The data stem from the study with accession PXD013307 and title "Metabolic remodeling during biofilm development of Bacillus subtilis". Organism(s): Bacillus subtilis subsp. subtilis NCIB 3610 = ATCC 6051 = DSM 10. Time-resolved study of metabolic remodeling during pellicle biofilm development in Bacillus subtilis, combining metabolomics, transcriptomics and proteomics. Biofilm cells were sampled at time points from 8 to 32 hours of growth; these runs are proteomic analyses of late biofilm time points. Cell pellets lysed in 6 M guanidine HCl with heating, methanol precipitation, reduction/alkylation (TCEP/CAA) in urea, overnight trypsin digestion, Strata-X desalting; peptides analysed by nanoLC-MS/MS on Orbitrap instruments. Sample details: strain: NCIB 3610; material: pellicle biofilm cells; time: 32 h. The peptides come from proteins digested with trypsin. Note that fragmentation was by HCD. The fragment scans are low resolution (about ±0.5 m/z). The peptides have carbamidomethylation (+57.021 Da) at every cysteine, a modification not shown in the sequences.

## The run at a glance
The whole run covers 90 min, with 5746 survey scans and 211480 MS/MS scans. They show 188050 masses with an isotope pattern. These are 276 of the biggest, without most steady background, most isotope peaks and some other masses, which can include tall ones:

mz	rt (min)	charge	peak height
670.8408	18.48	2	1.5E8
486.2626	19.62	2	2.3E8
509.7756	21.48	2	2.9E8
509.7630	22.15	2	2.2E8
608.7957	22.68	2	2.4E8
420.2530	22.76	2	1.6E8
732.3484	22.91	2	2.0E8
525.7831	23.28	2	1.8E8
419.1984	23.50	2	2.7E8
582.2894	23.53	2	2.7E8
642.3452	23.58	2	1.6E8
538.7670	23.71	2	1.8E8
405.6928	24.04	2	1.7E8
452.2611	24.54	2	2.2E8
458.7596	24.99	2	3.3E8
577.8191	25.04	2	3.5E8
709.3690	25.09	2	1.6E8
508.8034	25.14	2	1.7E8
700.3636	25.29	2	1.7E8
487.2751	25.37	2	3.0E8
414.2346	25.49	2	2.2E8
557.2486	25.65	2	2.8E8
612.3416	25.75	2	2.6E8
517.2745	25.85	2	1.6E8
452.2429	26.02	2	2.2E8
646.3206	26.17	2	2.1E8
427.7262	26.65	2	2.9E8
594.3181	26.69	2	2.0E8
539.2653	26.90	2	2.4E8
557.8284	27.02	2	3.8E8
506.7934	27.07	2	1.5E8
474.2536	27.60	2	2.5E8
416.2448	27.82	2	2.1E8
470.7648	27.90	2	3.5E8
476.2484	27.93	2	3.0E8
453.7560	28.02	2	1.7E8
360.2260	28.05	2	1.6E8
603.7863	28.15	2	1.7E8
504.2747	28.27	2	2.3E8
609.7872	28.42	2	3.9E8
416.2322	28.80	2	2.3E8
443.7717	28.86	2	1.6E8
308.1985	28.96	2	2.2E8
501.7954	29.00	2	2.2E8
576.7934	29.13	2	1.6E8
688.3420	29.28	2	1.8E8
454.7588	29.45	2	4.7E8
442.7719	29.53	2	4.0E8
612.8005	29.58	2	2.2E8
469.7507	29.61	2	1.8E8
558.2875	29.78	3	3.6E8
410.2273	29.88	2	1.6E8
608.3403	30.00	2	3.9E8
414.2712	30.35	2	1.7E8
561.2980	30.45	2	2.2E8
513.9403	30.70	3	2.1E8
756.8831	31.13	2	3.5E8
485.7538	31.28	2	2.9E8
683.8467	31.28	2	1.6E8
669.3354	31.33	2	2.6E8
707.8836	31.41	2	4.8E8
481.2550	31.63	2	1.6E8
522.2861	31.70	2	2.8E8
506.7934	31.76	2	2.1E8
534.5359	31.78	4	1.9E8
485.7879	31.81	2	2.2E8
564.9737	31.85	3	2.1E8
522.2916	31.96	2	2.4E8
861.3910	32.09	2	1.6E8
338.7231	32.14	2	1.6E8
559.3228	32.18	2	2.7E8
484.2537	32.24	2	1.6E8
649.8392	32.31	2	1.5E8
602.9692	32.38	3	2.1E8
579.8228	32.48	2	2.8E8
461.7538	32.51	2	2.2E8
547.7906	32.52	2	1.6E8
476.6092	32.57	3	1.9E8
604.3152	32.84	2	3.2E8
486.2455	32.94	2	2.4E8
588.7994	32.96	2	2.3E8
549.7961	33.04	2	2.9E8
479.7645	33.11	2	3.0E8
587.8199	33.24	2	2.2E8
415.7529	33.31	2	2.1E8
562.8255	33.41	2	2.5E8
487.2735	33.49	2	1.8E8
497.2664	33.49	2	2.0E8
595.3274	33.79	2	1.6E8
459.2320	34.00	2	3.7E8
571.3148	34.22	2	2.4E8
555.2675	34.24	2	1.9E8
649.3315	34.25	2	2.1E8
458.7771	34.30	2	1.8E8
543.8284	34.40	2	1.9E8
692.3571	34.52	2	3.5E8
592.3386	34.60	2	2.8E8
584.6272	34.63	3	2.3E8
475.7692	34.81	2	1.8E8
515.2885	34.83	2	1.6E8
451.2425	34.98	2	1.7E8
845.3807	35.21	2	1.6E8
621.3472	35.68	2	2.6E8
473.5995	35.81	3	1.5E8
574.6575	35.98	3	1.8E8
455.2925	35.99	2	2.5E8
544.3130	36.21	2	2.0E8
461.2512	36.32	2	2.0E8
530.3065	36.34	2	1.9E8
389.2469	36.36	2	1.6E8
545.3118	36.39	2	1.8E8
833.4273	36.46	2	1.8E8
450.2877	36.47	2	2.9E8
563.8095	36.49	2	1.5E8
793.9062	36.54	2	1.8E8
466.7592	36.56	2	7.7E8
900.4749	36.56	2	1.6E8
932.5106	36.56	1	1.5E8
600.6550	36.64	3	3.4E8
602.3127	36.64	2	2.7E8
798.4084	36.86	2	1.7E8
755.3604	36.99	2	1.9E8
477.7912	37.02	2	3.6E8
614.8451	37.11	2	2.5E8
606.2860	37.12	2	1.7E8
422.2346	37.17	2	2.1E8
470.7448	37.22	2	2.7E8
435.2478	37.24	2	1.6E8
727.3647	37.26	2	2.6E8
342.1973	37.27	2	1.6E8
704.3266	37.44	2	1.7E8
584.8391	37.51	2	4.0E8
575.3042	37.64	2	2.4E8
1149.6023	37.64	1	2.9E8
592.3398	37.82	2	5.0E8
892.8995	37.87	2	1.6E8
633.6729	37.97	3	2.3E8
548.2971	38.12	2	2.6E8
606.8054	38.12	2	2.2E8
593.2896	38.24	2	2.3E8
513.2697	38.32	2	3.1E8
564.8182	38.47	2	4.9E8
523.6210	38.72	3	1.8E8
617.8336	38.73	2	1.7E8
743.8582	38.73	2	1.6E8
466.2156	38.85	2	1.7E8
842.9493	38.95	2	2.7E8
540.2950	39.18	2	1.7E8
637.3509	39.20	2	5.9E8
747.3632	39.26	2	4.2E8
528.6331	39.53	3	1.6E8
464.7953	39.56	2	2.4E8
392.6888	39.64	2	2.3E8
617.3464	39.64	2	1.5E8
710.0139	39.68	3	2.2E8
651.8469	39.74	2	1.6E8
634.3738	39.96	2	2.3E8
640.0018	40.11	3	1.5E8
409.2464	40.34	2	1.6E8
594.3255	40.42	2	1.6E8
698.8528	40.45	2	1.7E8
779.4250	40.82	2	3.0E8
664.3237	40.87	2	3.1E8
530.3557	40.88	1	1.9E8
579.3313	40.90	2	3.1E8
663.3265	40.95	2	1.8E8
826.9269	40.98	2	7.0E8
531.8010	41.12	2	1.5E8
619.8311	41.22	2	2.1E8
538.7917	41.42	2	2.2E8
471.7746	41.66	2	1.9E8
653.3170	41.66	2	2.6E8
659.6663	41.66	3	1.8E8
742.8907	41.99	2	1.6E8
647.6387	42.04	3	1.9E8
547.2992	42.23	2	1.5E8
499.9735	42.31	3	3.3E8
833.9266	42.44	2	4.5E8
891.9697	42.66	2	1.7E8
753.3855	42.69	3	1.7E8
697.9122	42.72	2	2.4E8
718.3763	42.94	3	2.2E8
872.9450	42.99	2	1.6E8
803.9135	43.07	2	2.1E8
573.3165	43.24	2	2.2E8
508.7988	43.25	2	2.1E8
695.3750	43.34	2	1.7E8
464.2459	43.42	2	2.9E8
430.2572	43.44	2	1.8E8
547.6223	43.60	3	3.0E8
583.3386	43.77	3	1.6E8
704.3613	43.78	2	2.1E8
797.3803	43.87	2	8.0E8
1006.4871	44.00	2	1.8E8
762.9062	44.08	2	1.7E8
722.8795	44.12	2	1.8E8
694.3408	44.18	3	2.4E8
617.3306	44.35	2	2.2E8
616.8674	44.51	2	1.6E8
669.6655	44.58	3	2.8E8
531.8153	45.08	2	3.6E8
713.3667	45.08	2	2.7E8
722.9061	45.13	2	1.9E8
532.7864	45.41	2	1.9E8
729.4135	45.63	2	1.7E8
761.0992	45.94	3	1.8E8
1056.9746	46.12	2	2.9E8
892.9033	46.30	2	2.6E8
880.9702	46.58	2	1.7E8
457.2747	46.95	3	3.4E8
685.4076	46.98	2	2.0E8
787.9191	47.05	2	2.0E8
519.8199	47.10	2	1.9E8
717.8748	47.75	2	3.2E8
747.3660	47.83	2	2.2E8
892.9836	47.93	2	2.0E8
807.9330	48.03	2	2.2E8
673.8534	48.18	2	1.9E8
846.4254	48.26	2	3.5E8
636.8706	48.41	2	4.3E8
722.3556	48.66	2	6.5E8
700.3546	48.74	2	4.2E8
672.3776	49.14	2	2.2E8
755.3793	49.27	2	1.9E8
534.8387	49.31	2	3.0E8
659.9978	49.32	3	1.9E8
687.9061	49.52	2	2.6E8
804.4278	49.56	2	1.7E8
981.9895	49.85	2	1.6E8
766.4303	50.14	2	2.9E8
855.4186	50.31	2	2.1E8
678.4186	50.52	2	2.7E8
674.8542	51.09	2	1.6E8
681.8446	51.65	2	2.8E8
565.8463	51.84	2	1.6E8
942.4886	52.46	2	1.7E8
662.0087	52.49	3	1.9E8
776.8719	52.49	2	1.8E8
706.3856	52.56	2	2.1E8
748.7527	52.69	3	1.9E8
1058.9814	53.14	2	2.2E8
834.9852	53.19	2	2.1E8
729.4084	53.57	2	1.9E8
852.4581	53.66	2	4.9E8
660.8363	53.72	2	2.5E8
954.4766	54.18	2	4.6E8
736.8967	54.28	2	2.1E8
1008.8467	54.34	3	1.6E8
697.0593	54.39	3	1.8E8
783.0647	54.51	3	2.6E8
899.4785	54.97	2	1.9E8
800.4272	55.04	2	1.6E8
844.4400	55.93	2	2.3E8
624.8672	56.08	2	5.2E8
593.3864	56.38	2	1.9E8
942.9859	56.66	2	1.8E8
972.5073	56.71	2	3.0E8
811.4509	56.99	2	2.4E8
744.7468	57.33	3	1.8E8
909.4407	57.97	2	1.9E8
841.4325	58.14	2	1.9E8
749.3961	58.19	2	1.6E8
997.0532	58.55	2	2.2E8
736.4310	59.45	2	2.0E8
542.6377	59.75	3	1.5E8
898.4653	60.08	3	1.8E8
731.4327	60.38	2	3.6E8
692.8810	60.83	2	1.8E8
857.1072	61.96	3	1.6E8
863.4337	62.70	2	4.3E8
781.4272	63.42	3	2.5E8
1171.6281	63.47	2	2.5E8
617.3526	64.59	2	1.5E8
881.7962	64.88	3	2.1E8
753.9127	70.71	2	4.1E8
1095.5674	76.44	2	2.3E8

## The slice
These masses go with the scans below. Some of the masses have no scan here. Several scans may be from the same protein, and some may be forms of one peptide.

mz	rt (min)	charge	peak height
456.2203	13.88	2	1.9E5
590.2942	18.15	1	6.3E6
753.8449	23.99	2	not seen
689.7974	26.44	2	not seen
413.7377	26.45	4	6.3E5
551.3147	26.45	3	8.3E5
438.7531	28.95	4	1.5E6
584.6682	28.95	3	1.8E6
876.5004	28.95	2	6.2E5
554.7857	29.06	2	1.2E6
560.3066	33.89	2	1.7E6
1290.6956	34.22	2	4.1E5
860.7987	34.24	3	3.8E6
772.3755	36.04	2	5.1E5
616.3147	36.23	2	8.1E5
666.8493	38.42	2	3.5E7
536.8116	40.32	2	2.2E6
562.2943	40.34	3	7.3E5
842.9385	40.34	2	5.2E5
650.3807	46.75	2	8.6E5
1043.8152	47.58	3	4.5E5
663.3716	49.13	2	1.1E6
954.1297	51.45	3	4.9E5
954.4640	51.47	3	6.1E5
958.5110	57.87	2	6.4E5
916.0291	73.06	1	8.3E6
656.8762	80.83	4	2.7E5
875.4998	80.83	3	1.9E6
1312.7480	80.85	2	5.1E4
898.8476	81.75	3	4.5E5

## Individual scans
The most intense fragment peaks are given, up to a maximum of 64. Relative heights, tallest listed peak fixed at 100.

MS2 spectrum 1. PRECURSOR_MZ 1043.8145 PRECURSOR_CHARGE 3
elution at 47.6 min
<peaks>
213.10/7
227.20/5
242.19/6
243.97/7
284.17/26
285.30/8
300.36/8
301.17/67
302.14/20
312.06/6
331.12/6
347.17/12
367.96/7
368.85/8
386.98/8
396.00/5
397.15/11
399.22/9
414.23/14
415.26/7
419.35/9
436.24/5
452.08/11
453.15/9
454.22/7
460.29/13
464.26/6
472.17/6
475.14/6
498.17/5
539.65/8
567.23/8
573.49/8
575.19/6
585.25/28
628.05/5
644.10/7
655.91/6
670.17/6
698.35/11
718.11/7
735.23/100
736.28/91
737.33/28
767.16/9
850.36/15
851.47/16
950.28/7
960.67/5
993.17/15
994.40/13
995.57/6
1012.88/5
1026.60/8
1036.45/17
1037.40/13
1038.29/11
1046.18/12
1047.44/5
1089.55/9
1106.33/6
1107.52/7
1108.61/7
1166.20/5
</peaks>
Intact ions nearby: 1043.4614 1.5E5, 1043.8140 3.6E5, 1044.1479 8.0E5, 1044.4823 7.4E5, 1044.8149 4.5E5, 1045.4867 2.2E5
Fragment matches: y(6) (735.23), b(3) (301.17), y(9) (1036.45), y(7) (850.36), b(4) (414.23), y(9) 13C (1037.40), b(7)-NH3 (698.35), b(4)-NH3 (397.15), y(3) (452.08), b(6)-NH3 (567.23), b(19)(2+) (1047.44)
Top hit: NGEILGMSSRPDFDPADYQSVDPSVYNR, 90%

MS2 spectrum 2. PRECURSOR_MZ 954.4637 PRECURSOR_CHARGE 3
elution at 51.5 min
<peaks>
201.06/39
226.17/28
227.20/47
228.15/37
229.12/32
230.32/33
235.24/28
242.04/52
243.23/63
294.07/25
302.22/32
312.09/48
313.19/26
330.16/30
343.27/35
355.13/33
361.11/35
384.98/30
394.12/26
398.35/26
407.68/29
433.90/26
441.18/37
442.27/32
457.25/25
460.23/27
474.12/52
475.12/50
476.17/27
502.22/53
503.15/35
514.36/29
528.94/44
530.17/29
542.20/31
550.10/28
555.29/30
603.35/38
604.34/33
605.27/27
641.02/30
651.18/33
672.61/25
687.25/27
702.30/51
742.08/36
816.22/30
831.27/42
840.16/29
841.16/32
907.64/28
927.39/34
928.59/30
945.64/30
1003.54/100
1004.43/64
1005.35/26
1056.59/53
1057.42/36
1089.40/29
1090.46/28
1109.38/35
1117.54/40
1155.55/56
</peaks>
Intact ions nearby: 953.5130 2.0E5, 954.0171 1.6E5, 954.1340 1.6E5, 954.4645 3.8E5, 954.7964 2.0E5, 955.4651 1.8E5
Fragment matches: y(9) (1003.54), y(9) 13C (1004.43), b(11) (1155.55), b(10) (1056.59), y(4) (474.12), y(6) (702.30), b(10)(2+) (528.94), y(10) (1117.54), y(5) (603.35), b(10) 13C (1057.42), y(3) (361.11), b(9) (927.39), b(7) (651.18), b(8)(2+) (407.68), b(6) (550.10), a(5) (394.12), y(4)-NH3 (457.25)
Top hit: GGHGLQTYLEVVQNSCNPGFVELGER at M+1, 85%

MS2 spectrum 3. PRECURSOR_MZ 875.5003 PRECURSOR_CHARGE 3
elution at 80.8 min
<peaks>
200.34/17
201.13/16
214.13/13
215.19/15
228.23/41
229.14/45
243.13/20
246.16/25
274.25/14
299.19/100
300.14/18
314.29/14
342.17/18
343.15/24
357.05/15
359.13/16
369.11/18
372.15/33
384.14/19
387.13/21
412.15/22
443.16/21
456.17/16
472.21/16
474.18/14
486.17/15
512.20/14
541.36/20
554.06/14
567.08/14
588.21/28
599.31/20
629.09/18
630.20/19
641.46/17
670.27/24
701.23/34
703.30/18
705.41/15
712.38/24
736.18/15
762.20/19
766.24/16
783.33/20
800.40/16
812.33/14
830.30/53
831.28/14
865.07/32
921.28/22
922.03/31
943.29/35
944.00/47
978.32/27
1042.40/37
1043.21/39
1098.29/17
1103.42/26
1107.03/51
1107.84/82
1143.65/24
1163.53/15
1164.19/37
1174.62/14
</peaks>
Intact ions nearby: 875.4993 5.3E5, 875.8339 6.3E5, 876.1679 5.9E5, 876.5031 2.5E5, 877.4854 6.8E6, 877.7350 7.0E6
Fragment matches: b(3) (299.19), y(7) (830.30), y(20)(2+) (1107.03), y(9) or y(19)(2+) (1042.40), y(8) (943.29), y(6) (701.23), y(16)(2+) (865.07), y(17)(2+) (922.03), y(5) (588.21), y(18)(2+) (978.32), y(2) (246.16), b(6) (670.27), y(10) (1143.65), b(4) (412.15), b(7) (783.33), b(5) (541.36), b(12)(2+) (641.46), y(8)(2+) (472.21), b(7)-NH3 (766.24), y(4)-H2O (456.17), y(3) (359.13), y(13)(2+) (736.18), y(21)(2+) (1163.53), y(4) (474.18), y(7) 13C (831.28), y(7)-H2O (812.33)
Top hit: ALNIEEIIASVKEATVLELNDLVK, 99%

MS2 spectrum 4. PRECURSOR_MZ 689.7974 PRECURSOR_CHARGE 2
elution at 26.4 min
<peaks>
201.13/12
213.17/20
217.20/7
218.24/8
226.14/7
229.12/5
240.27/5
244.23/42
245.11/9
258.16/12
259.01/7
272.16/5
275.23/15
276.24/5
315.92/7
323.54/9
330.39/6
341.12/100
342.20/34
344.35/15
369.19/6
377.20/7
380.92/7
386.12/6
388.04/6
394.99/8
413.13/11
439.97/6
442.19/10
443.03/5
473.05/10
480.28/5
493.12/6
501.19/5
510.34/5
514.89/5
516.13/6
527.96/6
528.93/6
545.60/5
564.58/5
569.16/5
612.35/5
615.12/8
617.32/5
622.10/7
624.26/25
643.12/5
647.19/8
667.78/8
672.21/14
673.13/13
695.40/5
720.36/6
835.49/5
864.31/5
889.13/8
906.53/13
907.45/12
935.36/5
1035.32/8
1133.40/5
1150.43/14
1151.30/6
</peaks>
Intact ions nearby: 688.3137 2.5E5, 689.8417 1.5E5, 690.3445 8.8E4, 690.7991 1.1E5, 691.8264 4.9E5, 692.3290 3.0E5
Fragment matches: y(3) (341.12), y(2) (244.23), y(11)(2+) (624.26), b(3) (344.35), y(10) (1150.43), y(8) (906.53), a(2) (201.13), y(4) (442.19), b(4) (473.05), y(9) (1035.32), y(2)-H2O (226.14), y(6) (720.36), y(10) 13C (1151.30), a(5) (516.13), y(10)-NH3 (1133.40), b(2) (229.12)
Top hit: MPDEADDYTPPK, 99%

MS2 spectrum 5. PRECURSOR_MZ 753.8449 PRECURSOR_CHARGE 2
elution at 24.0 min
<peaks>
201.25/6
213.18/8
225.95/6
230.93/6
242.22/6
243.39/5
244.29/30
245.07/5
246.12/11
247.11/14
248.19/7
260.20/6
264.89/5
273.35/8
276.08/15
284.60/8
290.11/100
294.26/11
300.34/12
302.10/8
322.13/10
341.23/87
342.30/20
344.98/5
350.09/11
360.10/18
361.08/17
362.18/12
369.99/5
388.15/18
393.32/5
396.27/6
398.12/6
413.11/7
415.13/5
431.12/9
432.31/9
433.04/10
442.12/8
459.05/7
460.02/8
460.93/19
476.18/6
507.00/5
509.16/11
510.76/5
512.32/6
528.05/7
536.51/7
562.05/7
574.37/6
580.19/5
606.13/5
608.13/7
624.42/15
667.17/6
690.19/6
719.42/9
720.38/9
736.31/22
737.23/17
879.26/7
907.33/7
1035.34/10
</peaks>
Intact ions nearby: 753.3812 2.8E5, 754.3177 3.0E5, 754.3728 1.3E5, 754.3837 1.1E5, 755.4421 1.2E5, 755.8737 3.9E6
Compared with scan 4, this peptide measures about 128.10 Da heavier. Shared peaks include scan 4's y(2), y(3), y(4), y(6), y(9) and y(11)(2+).
Fragment matches: y(3) (341.23), y(2) (244.29), y(11)(2+) (624.42), y(9) (1035.34), y(6) (720.38), y(4) (442.12), b(2)-H2O (242.22), b(2) (260.20)
Top hit: KMPDEADDYTPPK, 99%

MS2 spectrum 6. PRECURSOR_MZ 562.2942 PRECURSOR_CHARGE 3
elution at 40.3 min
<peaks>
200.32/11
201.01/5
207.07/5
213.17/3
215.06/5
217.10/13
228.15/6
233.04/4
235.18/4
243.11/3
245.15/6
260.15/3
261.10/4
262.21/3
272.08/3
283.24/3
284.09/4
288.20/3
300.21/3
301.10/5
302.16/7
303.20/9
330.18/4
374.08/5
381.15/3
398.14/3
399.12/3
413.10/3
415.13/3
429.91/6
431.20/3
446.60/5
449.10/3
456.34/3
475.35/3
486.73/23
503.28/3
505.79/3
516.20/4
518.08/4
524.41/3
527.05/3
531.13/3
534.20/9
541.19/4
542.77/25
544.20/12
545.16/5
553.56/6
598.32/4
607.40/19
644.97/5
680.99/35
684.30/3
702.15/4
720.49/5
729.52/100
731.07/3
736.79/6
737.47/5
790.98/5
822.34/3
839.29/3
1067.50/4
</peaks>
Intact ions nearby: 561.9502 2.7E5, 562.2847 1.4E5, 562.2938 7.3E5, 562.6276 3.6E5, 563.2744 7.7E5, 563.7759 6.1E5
Fragment matches: y(12)(2+) (729.52), y(11)(2+) (680.99), y(9)(2+) (542.77), y(12)(3+) (486.73), y(10)(2+) (607.40), a(2) (200.32), y(9)-H2O(2+) or y(9)-NH3(2+) (534.20), b(2) (228.15), y(7)(2+) (429.91), y(4) (516.20)
Top hit: NLPFEPERGEILDR, 98%

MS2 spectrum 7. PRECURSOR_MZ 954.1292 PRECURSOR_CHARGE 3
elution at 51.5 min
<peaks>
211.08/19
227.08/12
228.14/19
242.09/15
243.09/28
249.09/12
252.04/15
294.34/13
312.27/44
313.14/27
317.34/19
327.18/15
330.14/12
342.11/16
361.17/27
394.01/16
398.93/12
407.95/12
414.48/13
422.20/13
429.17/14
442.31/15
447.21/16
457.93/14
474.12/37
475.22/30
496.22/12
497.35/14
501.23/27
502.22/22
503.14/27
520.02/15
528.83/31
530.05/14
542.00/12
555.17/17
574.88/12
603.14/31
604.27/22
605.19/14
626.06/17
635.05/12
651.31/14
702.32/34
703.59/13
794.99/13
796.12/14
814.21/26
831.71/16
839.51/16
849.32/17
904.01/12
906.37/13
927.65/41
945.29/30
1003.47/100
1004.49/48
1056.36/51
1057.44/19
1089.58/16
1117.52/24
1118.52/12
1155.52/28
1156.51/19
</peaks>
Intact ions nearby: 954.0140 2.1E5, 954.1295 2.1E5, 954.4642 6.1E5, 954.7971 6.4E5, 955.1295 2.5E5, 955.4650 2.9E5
Fragment matches: y(9) (1003.47), b(10) (1056.36), y(9) 13C (1004.49), b(9) (927.65), y(4) (474.12), y(6) (702.32), y(5) (603.14), b(10)(2+) (528.83), b(11) (1155.52), y(3) (361.17), b(8) (814.21), y(10) (1117.52), b(11) 13C (1156.51), b(10) 13C (1057.44), y(7) (849.32), b(3) (252.04), b(7) (651.31), b(5) (422.20), y(8) (906.37), y(10) 13C (1118.52), b(8)(2+) (407.95)
Top hit: GGHGLQTYLEVVQNSCNPGFVELGER, 99%

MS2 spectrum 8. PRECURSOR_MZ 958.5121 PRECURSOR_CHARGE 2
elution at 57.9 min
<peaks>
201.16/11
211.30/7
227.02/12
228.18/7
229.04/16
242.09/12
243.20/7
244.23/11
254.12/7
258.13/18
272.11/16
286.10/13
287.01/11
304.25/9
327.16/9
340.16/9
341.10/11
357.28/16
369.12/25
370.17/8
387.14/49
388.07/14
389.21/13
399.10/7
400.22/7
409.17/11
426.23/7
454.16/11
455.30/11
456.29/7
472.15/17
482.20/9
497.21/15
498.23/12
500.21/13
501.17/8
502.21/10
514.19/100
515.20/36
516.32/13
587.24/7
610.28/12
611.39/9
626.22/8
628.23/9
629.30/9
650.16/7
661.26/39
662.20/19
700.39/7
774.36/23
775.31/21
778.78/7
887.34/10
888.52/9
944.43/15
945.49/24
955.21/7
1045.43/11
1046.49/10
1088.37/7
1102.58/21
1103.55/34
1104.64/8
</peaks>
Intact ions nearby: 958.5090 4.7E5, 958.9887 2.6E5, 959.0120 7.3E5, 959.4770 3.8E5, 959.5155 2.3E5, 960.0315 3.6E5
Fragment matches: y(4) (514.19), b(4) (387.14), y(5) (661.26), y(4) 13C (515.20), b(4)-H2O (369.12), y(6) (774.36), y(10) (1102.58), y(5) 13C (662.20), a(5) (472.15), b(3) (272.11), y(4)-NH3 (497.21), y(8) (944.43), b(4) 13C (388.07), y(2)-H2O (286.10), b(5) (500.21), b(6)-H2O (610.28), a(3) (244.23), y(9) (1045.43), y(7) (887.34), b(6) (628.23), b(5)-H2O (482.20), b(4)-H2O 13C (370.17), y(3)-H2O (399.10), b(3)-H2O (254.12)
Top hit: TGIDLQGEGTGILFPLER, 99%

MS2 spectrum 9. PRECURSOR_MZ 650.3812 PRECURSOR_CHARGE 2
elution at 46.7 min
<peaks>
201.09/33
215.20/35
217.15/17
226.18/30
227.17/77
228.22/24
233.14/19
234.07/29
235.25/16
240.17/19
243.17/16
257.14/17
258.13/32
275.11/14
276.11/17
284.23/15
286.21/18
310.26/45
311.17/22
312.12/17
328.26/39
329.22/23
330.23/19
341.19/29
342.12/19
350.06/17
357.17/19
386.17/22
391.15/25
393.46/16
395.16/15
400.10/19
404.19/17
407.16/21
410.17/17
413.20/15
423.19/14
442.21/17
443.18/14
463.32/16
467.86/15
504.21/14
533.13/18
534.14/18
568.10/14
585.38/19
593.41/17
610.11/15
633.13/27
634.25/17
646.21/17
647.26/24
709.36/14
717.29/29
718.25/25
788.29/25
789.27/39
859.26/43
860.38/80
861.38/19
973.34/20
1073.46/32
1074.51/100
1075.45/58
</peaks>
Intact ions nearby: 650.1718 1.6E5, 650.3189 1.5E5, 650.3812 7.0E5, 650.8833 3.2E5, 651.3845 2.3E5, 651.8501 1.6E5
Fragment matches: b(2) (227.17), b(3)-H2O (310.26), y(8) (859.26), b(3) (328.26), y(10) (1073.46), y(6) (717.29), y(7) (788.29), y(4) (533.13), y(3) (404.19), y(5) (646.21), y(2)-H2O (257.14), a(4) (413.20), b(4)-H2O (423.19), y(2) (275.11)
Top hit: IITLAAALEEQK, 99%

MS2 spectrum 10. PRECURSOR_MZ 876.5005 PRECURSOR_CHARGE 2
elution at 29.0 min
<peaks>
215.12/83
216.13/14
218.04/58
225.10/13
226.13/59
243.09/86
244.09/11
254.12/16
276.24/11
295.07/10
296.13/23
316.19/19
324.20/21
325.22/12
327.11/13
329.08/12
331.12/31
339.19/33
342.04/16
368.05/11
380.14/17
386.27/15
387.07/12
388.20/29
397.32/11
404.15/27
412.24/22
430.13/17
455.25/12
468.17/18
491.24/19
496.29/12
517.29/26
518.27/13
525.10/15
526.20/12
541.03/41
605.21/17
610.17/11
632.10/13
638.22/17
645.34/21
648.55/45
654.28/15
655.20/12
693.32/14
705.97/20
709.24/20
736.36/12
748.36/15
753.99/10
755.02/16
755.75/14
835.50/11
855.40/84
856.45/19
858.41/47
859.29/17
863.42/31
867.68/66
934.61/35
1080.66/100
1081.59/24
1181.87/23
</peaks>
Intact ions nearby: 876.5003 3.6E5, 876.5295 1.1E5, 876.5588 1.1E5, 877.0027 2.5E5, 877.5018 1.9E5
Fragment matches: y(10) (1080.66), b(2) (243.09), y(8) (855.40), a(2) (215.12), precursor-H2O(2+) (867.68), y(2) (218.04), y(12)(2+) (648.55), y(10)(2+) (541.03), y(3) (331.12), y(4) (388.20), y(5) (517.29), y(10) 13C (1081.59), b(3)-H2O (324.20), y(6) (645.34), y(13)(2+) (705.97), y(8) 13C (856.45), b(3) (342.04), b(6)-H2O (654.28), b(2)-H2O (225.10)
Top hit: ELVDNTPKPLKEGIAK, 99%

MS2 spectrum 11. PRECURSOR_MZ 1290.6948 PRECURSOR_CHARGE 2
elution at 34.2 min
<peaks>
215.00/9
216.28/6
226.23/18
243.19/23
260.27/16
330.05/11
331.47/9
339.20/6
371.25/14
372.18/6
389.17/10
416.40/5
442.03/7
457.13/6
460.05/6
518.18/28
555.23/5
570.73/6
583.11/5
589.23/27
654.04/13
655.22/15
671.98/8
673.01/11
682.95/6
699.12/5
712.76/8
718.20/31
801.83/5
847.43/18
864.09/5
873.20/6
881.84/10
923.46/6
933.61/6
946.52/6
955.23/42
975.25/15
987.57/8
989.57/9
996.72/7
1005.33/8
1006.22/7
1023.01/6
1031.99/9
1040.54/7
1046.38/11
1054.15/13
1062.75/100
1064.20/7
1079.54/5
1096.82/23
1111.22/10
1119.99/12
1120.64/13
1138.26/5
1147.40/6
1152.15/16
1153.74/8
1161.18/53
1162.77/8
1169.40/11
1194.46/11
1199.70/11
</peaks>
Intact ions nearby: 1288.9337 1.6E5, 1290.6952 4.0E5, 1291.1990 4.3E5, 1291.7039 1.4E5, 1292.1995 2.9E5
Compared with scan 10, the neutral mass is about 828.39 Da heavier. Moved by the same mass, divided by the ion's charge: scan 10's y(2) to 1046.38 (y(9) here), y(10)(2+) to 955.23 (y(17)(2+) here), y(12)(2+) to 1062.75 (y(19)(2+) here), y(13)(2+) to 1119.99 (y(20)(2+) here).
Fragment matches: y(19)(2+) (1062.75), b(21)(2+) (1161.18), y(17)(2+) (955.23), y(6) (718.20), y(4) (518.18), y(5) (589.23), b(2) or y(2)-NH3 (243.19), y(7) (847.43), y(2) (260.27), b(6)-NH3 (655.22), y(8) (975.25), b(6)-H2O (654.04), y(20)(2+) (1119.99), y(9) (1046.38), y(3) (389.17), y(20)-H2O(2+) (1111.22), b(19)(2+) (1031.99), a(2) (215.00), b(4) (457.13), a(10) (1079.54)
Top hit: ELVDNTPKPLKEGIAKEEAEELK, 99%

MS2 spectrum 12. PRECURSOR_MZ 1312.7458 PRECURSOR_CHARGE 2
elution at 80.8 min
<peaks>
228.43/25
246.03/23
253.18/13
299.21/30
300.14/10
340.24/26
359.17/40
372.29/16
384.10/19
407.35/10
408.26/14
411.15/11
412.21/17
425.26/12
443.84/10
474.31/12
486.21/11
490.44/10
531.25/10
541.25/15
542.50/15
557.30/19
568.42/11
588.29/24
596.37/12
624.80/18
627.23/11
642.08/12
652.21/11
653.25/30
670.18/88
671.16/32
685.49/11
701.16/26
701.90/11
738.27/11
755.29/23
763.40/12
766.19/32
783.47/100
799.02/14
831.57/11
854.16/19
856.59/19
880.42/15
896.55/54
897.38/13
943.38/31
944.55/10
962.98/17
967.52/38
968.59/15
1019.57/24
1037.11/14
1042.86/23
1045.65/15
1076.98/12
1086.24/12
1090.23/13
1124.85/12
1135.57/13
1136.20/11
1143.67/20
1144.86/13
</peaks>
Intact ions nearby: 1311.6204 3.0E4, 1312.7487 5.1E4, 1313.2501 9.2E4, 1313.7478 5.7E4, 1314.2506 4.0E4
Same neutral mass as scan 3, in a different charge state and at about the same time. The peaks in common include that scan's b(6), b(7), y(2), y(3), y(4), y(5), y(8) and y(10).
Fragment matches: b(7) (783.47), b(6) (670.18), b(8) (896.55), y(3) (359.17), b(9) (967.52), b(6) 13C (671.16), y(8) (943.38), b(6)-NH3 (653.25), b(3) (299.21), y(5) (588.29), y(2) (246.03), y(10) (1143.67), b(4) (412.21), b(5) (541.25), b(9) 13C (968.59), y(10) 13C (1144.86), b(11)-H2O (1135.57), b(8) 13C (897.38), y(4) (474.31), b(6)-H2O (652.21), y(8) 13C (944.55)
Top hit: ALNIEEIIASVKEATVLELNDLVK, 99%

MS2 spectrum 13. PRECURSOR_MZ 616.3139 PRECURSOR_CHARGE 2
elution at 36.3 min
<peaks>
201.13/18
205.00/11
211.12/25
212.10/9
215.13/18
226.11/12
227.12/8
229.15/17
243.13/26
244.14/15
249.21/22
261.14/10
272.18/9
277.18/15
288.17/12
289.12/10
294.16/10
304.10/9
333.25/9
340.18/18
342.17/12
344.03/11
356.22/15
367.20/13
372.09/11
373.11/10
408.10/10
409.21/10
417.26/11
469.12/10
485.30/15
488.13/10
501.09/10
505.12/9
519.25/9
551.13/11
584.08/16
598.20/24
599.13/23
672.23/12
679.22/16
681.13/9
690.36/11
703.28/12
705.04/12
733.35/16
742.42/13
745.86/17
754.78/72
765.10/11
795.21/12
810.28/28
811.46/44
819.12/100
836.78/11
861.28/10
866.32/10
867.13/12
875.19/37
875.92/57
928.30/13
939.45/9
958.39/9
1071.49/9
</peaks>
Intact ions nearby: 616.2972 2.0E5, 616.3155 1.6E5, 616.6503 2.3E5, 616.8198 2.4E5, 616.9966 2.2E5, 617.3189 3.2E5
Fragment matches: no assignments
Top hit: no confident match

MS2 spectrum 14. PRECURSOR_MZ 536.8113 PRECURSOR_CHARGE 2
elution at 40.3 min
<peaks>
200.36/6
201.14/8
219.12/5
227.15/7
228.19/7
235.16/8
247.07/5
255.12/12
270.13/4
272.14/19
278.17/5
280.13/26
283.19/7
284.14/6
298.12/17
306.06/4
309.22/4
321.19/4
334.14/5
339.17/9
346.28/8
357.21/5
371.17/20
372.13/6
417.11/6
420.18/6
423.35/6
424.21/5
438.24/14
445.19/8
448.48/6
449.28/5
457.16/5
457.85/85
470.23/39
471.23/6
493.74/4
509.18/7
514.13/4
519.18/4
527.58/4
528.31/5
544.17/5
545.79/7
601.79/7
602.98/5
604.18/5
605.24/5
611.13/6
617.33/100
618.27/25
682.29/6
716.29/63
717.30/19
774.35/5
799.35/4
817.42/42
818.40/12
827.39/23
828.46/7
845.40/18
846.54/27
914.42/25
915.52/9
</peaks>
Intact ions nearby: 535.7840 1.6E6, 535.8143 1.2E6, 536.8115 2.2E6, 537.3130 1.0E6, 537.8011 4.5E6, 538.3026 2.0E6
Fragment matches: y(5) (617.33), y(8)(2+) (457.85), y(6) (716.29), y(7) (817.42), y(4) (470.23), y(5) 13C (618.27), y(8) (914.42), y(3) (371.17), y(6) 13C (717.30), y(2) (272.14), b(5)-H2O (438.24), y(7) 13C (818.40), y(2)-NH3 (255.12), y(8) 13C (915.52), b(4)-H2O (339.17), y(4) 13C (471.23), y(3) 13C (372.13), b(4) (357.21), y(7)-H2O (799.35)
Top hit: SAPTVFVVPR, 99%

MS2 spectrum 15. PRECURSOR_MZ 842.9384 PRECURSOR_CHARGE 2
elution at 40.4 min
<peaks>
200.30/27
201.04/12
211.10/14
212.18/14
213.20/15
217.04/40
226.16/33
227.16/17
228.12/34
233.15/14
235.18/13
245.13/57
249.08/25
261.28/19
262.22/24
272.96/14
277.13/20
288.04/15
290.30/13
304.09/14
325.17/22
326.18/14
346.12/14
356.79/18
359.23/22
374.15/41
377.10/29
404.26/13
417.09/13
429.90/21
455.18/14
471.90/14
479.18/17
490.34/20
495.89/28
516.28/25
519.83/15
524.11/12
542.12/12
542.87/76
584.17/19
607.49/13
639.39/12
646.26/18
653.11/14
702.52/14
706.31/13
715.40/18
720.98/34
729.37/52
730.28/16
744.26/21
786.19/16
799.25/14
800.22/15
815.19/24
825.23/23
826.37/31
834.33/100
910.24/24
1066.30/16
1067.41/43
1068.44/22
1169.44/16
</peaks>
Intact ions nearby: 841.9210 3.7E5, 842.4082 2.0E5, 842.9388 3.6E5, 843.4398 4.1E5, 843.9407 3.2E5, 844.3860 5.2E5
The same neutral mass as scan 6, in a different charge state and at about the same time. Shared peaks include that scan's b(2), y(4), y(7)(2+), y(9)(2+), y(10)(2+) and y(12)(2+).
Fragment matches: precursor-H2O(2+) (834.33), y(9)(2+) (542.87), y(12)(2+) (729.37), b(2) (228.12), a(2) (200.30), y(4) (516.28), b(3) (325.17), y(7)(2+) (429.90), b(5)-NH3 (584.17), y(13)(2+) (786.19), b(10) (1169.44), b(4)-NH3 (455.18), b(2)-NH3 (211.10), y(6) (702.52), y(2) (290.30), y(10)(2+) (607.49)
Top hit: NLPFEPERGEILDR, 90%

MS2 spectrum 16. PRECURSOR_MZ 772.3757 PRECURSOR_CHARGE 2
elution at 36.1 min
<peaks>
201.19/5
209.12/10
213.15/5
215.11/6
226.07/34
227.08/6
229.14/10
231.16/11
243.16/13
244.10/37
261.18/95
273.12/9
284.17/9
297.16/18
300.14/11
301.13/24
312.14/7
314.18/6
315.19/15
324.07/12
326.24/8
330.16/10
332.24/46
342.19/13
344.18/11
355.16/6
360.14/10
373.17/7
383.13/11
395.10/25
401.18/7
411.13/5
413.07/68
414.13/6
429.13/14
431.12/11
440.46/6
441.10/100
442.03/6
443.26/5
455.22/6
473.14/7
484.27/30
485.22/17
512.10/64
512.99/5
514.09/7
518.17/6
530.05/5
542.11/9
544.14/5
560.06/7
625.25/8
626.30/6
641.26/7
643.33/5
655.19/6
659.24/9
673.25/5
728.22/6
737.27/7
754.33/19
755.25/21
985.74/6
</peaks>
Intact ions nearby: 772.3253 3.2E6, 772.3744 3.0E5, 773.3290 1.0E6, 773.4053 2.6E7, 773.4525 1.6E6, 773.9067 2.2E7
Fragment matches: y(2) (244.10), y(2)-H2O (226.07), b(2) (301.13), a(5) or y(5)-H2O (542.11), y(6) (659.24), a(2) (273.12), y(6)-H2O (641.26), a(6) (673.25)
Top hit: YHPDGMIAVAMNPK, 75%

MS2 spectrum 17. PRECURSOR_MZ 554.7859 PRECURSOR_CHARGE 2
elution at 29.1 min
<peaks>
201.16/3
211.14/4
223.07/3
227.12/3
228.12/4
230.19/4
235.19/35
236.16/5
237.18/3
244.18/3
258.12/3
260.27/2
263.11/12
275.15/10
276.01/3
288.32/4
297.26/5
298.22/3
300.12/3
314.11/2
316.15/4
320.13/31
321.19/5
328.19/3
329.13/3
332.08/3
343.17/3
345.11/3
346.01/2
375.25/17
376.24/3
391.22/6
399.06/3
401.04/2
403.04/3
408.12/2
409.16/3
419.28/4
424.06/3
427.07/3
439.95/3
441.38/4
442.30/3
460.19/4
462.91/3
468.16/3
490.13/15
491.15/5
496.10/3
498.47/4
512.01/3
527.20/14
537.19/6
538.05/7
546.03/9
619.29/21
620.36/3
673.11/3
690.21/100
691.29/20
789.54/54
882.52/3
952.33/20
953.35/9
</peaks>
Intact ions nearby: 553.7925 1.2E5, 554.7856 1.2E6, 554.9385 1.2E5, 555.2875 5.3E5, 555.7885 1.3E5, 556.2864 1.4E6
Fragment matches: y(6) (690.21), y(7) (789.54), b(3) (320.13), y(5) or b(6) (619.29), y(8) (952.33), y(6) 13C (691.29), y(3) (375.25), y(4) or b(5) (490.13), precursor-H2O(2+) (546.03), y(8) 13C (953.35), a(4) (391.22), y(2) (288.32), b(4) (419.28), y(3) 13C (376.24)
Top hit: GVYVAEDSIR, 99%

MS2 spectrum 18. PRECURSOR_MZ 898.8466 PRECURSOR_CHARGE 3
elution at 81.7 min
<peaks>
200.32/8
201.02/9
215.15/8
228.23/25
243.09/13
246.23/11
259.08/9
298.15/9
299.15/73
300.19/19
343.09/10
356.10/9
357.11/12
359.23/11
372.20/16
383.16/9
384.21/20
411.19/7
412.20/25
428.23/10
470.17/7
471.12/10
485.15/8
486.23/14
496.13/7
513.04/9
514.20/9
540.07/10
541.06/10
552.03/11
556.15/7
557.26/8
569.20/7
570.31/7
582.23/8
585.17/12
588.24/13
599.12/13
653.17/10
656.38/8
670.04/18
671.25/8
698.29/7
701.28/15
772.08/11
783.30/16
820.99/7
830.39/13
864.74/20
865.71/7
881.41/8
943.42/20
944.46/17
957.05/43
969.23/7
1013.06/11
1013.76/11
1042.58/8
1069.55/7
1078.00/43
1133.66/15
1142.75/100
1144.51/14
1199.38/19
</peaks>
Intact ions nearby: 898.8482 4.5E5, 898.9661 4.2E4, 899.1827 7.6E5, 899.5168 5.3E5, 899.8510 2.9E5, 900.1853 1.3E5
Compared with scan 3, the neutral mass is about 70.04 Da heavier. The peaks in common include that scan's b(5), b(7), y(2), y(3), y(5), y(6), y(7) and y(8). Moved by the same mass, divided by the ion's charge: scan 3's y(17)(2+) to 957.05, y(18)(2+) to 1013.06.
Fragment matches: b(3) (299.15), y(19)(2+) (1078.00), y(17)(2+) (957.05), b(4) (412.20), y(8) (943.42), a(4) (384.21), y(15)(2+) (864.74), b(7) (783.30), y(6) (701.28), y(5) (588.24), y(7) (830.39), y(2) (246.23), y(18)(2+) (1013.06), y(3) (359.23), b(5) (541.06), b(6)-NH3 (653.17), y(9) (1042.58), y(5)-H2O (570.31), y(14)(2+) (820.99)
Top hit: ALNIEEIIASVK[Butyryl]EATVLELNDLVK, 55%

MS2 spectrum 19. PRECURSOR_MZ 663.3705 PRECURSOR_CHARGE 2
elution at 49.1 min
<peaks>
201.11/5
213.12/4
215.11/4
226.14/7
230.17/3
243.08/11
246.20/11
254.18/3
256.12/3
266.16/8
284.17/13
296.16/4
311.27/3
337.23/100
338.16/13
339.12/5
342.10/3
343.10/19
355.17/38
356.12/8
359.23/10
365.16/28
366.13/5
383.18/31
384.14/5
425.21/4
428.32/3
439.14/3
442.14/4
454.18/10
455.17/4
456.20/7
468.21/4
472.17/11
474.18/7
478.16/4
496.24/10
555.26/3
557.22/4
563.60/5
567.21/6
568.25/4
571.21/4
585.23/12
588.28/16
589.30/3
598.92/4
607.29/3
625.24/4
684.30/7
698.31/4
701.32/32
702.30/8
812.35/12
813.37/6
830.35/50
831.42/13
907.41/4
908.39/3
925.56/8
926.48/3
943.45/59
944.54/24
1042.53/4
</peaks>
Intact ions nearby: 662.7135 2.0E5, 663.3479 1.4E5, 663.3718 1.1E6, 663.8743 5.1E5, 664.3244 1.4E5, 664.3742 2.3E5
Compared with scan 12, this peptide measures about 1298.75 Da lighter. Shared peaks include scan 12's y(2), y(3), y(4), y(5) and y(8).
Fragment matches: y(8) (943.45), y(7) (830.35), a(4) (355.17), y(6) (701.32), b(4) (383.18), b(4)-H2O (365.16), y(8) 13C (944.54), y(5) (588.28), b(3) (284.17), y(7) 13C (831.42), y(7)-H2O (812.35), y(2) (246.20), y(8)(2+) (472.17), y(3) (359.23), b(5) (496.24), y(6) 13C (702.30), b(3)-H2O (266.16), y(8)-H2O (925.56), y(6)-NH3 (684.30), y(4) (474.18), y(4)-H2O (456.20), b(4) 13C (384.14), b(2) (201.11), y(9) (1042.53), y(11)(2+) (598.92), b(6) (625.24), b(5)-H2O (478.16), a(5) (468.21), y(5)-NH3 (571.21), y(5) 13C (589.30), b(6)-H2O (607.29), a(3) (256.12)
Top hit: EAT[Dehydrated]VLELNDLVK, 90%

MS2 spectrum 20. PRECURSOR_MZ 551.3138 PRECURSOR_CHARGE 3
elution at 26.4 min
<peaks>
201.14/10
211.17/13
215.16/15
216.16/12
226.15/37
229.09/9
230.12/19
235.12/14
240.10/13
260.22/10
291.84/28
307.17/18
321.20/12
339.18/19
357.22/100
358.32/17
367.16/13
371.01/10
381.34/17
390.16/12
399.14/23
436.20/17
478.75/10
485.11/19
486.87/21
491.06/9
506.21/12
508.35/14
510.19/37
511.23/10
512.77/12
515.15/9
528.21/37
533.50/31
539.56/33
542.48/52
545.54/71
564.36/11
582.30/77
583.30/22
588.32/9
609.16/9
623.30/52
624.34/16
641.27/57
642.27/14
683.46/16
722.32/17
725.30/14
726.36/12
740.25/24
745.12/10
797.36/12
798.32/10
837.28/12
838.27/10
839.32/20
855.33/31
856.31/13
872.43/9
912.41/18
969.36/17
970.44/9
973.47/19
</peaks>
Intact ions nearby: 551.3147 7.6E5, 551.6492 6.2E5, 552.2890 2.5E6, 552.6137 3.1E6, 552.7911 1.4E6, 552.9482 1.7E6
Fragment matches: y(3) (357.22), y(5) (582.30), precursor-H2O(3+) (545.54), b(5) (641.27), b(5)-H2O (623.30), b(4) (528.21), b(4)-H2O (510.19), b(7) (855.33), b(6) (740.25), b(3) or y(7)(2+) (399.14), y(5) 13C (583.30), b(8)(2+) or y(4) (485.11), y(3)-H2O (339.18), y(8) (912.41), b(8) (969.36), b(6)-H2O (722.32), y(3) 13C (358.32), y(6) (683.46), b(5)-H2O 13C (624.34), b(5) 13C (642.27), b(7) 13C (856.31), y(7) (797.36), y(9)(2+) (506.21), b(5)(2+) (321.20), b(4)-H2O 13C (511.23), y(2) (260.22), b(8) 13C (970.44)
Top hit: EAK[Butyryl]ELVDNTPKPLK, 90%

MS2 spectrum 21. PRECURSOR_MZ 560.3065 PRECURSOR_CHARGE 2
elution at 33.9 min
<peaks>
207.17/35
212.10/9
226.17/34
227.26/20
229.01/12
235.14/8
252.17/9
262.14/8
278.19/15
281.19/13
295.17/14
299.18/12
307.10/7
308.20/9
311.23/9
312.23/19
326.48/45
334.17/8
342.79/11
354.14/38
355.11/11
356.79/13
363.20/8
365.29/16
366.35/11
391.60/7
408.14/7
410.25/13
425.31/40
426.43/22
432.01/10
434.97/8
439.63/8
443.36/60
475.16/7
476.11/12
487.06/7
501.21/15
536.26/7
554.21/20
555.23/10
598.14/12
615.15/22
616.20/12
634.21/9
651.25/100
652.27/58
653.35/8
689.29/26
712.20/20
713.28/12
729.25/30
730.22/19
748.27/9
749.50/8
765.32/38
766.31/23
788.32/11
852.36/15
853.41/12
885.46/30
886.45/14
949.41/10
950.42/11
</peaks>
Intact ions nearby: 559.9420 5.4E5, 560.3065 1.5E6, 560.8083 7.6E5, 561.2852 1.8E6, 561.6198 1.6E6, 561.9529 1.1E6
Fragment matches: no assignments
Top hit: no reliable match

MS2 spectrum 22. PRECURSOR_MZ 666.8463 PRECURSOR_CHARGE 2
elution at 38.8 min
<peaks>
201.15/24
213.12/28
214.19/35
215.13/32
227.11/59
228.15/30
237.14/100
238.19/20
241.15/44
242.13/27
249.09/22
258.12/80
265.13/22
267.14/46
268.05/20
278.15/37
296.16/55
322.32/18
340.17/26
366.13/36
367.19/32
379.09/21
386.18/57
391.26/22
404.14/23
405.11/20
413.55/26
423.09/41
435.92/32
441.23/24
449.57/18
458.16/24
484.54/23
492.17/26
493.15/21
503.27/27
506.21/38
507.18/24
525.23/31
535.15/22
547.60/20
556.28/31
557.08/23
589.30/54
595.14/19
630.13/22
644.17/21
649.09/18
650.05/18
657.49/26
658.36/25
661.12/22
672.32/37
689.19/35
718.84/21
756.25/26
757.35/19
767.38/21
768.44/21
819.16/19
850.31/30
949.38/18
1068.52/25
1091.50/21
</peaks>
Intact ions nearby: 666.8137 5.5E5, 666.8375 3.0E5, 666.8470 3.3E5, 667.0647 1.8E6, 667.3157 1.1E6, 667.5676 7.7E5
Fragment matches: b(3)-NH3 (296.16), b(4)-H2O (366.13), a(2) (214.19), y(7) (850.31), y(4) (492.17), y(10) (1091.50), y(8) (949.38)
Top hit: QLAAVLNMSEEK, 55%

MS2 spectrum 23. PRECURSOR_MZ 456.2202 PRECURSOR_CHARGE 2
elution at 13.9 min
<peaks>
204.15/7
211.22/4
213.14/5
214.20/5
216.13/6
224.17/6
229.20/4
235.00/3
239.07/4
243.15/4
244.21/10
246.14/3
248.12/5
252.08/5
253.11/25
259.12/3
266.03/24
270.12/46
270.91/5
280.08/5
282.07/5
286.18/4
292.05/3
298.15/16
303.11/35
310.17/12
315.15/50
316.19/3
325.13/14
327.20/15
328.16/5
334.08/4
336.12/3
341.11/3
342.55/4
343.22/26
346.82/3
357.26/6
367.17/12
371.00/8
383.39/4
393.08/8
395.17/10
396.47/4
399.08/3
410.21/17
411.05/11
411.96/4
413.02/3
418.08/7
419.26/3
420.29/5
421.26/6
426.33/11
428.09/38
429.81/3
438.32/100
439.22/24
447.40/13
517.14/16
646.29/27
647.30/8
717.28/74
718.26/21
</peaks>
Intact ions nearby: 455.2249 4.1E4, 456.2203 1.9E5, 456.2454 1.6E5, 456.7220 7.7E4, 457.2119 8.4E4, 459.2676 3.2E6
Fragment matches: y(7) (717.28), y(8)(2+) (428.09), y(3) (303.11), y(6) (646.29), b(3) (266.03), y(7) 13C (718.26), y(5) (517.14), precursor-H2O(2+) (447.40), b(4) (395.17), y(6) 13C (647.30), y(4) (418.08), b(3)-H2O (248.12), y(2) (246.14)
Top hit: GHAEVDGAR, 99%

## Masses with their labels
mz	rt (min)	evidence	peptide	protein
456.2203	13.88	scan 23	GHAEVDGAR	spoVD
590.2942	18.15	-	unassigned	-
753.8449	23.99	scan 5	KMPDEADDYTPPK	spoVD
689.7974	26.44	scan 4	MPDEADDYTPPK	spoVD
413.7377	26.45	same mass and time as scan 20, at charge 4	EAK[Butyryl]ELVDNTPKPLK	rplL
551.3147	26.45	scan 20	EAK[Butyryl]ELVDNTPKPLK	rplL
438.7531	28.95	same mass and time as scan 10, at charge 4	ELVDNTPKPLKEGIAK	rplL
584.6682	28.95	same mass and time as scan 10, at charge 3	ELVDNTPKPLKEGIAK	rplL
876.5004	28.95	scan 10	ELVDNTPKPLKEGIAK	rplL
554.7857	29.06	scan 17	GVYVAEDSIR	spoVD
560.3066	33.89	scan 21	unassigned	-
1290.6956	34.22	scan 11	ELVDNTPKPLKEGIAKEEAEELK	rplL
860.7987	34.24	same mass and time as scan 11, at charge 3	ELVDNTPKPLKEGIAKEEAEELK	rplL
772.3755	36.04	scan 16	YHPDGMIAVAMNPK (uncertain)	spoVD, if the peptide is right
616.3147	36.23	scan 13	unassigned	-
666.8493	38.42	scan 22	QLAAVLNMSEEK (uncertain)	spoVD, if the peptide is right
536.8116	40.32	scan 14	SAPTVFVVPR	spoVD
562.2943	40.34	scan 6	NLPFEPERGEILDR	spoVD
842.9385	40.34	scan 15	NLPFEPERGEILDR	spoVD
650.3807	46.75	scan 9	IITLAAALEEQK	spoVD
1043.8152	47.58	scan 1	NGEILGMSSRPDFDPADYQSVDPSVYNR	spoVD
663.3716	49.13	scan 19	EAT[Dehydrated]VLELNDLVK	rplL
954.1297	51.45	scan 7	GGHGLQTYLEVVQNSCNPGFVELGER	spoVD
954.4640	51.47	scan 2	GGHGLQTYLEVVQNSCNPGFVELGER at M+1	spoVD
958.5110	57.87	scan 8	TGIDLQGEGTGILFPLER	spoVD
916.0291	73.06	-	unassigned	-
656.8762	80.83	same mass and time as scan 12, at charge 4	ALNIEEIIASVKEATVLELNDLVK	rplL
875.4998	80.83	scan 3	ALNIEEIIASVKEATVLELNDLVK	rplL
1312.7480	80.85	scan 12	ALNIEEIIASVKEATVLELNDLVK	rplL
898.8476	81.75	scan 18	ALNIEEIIASVK[Butyryl]EATVLELNDLVK (uncertain)	rplL, if the peptide is right

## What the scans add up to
- Scans 1, 2, 4, 5, 6, 7, 8, 9, 14, 15, 17 and 23: 10 peptides of Stage V sporulation protein D (spoVD, Q03524). These scans cover residues 52-65, 75-84, 142-151, 201-213, 255-282, 298-309, 321-329, 336-361 and 380-397 of its 646 residues. Scans 16 and 22 may belong here too.
- Scans 3, 10, 11, 12, 19 and 20: 5 peptides of Large ribosomal subunit protein bL12 (rplL, P02394). These scans cover residues 2-25 and 85-110 of its 123 residues. Scan 18 may belong here too.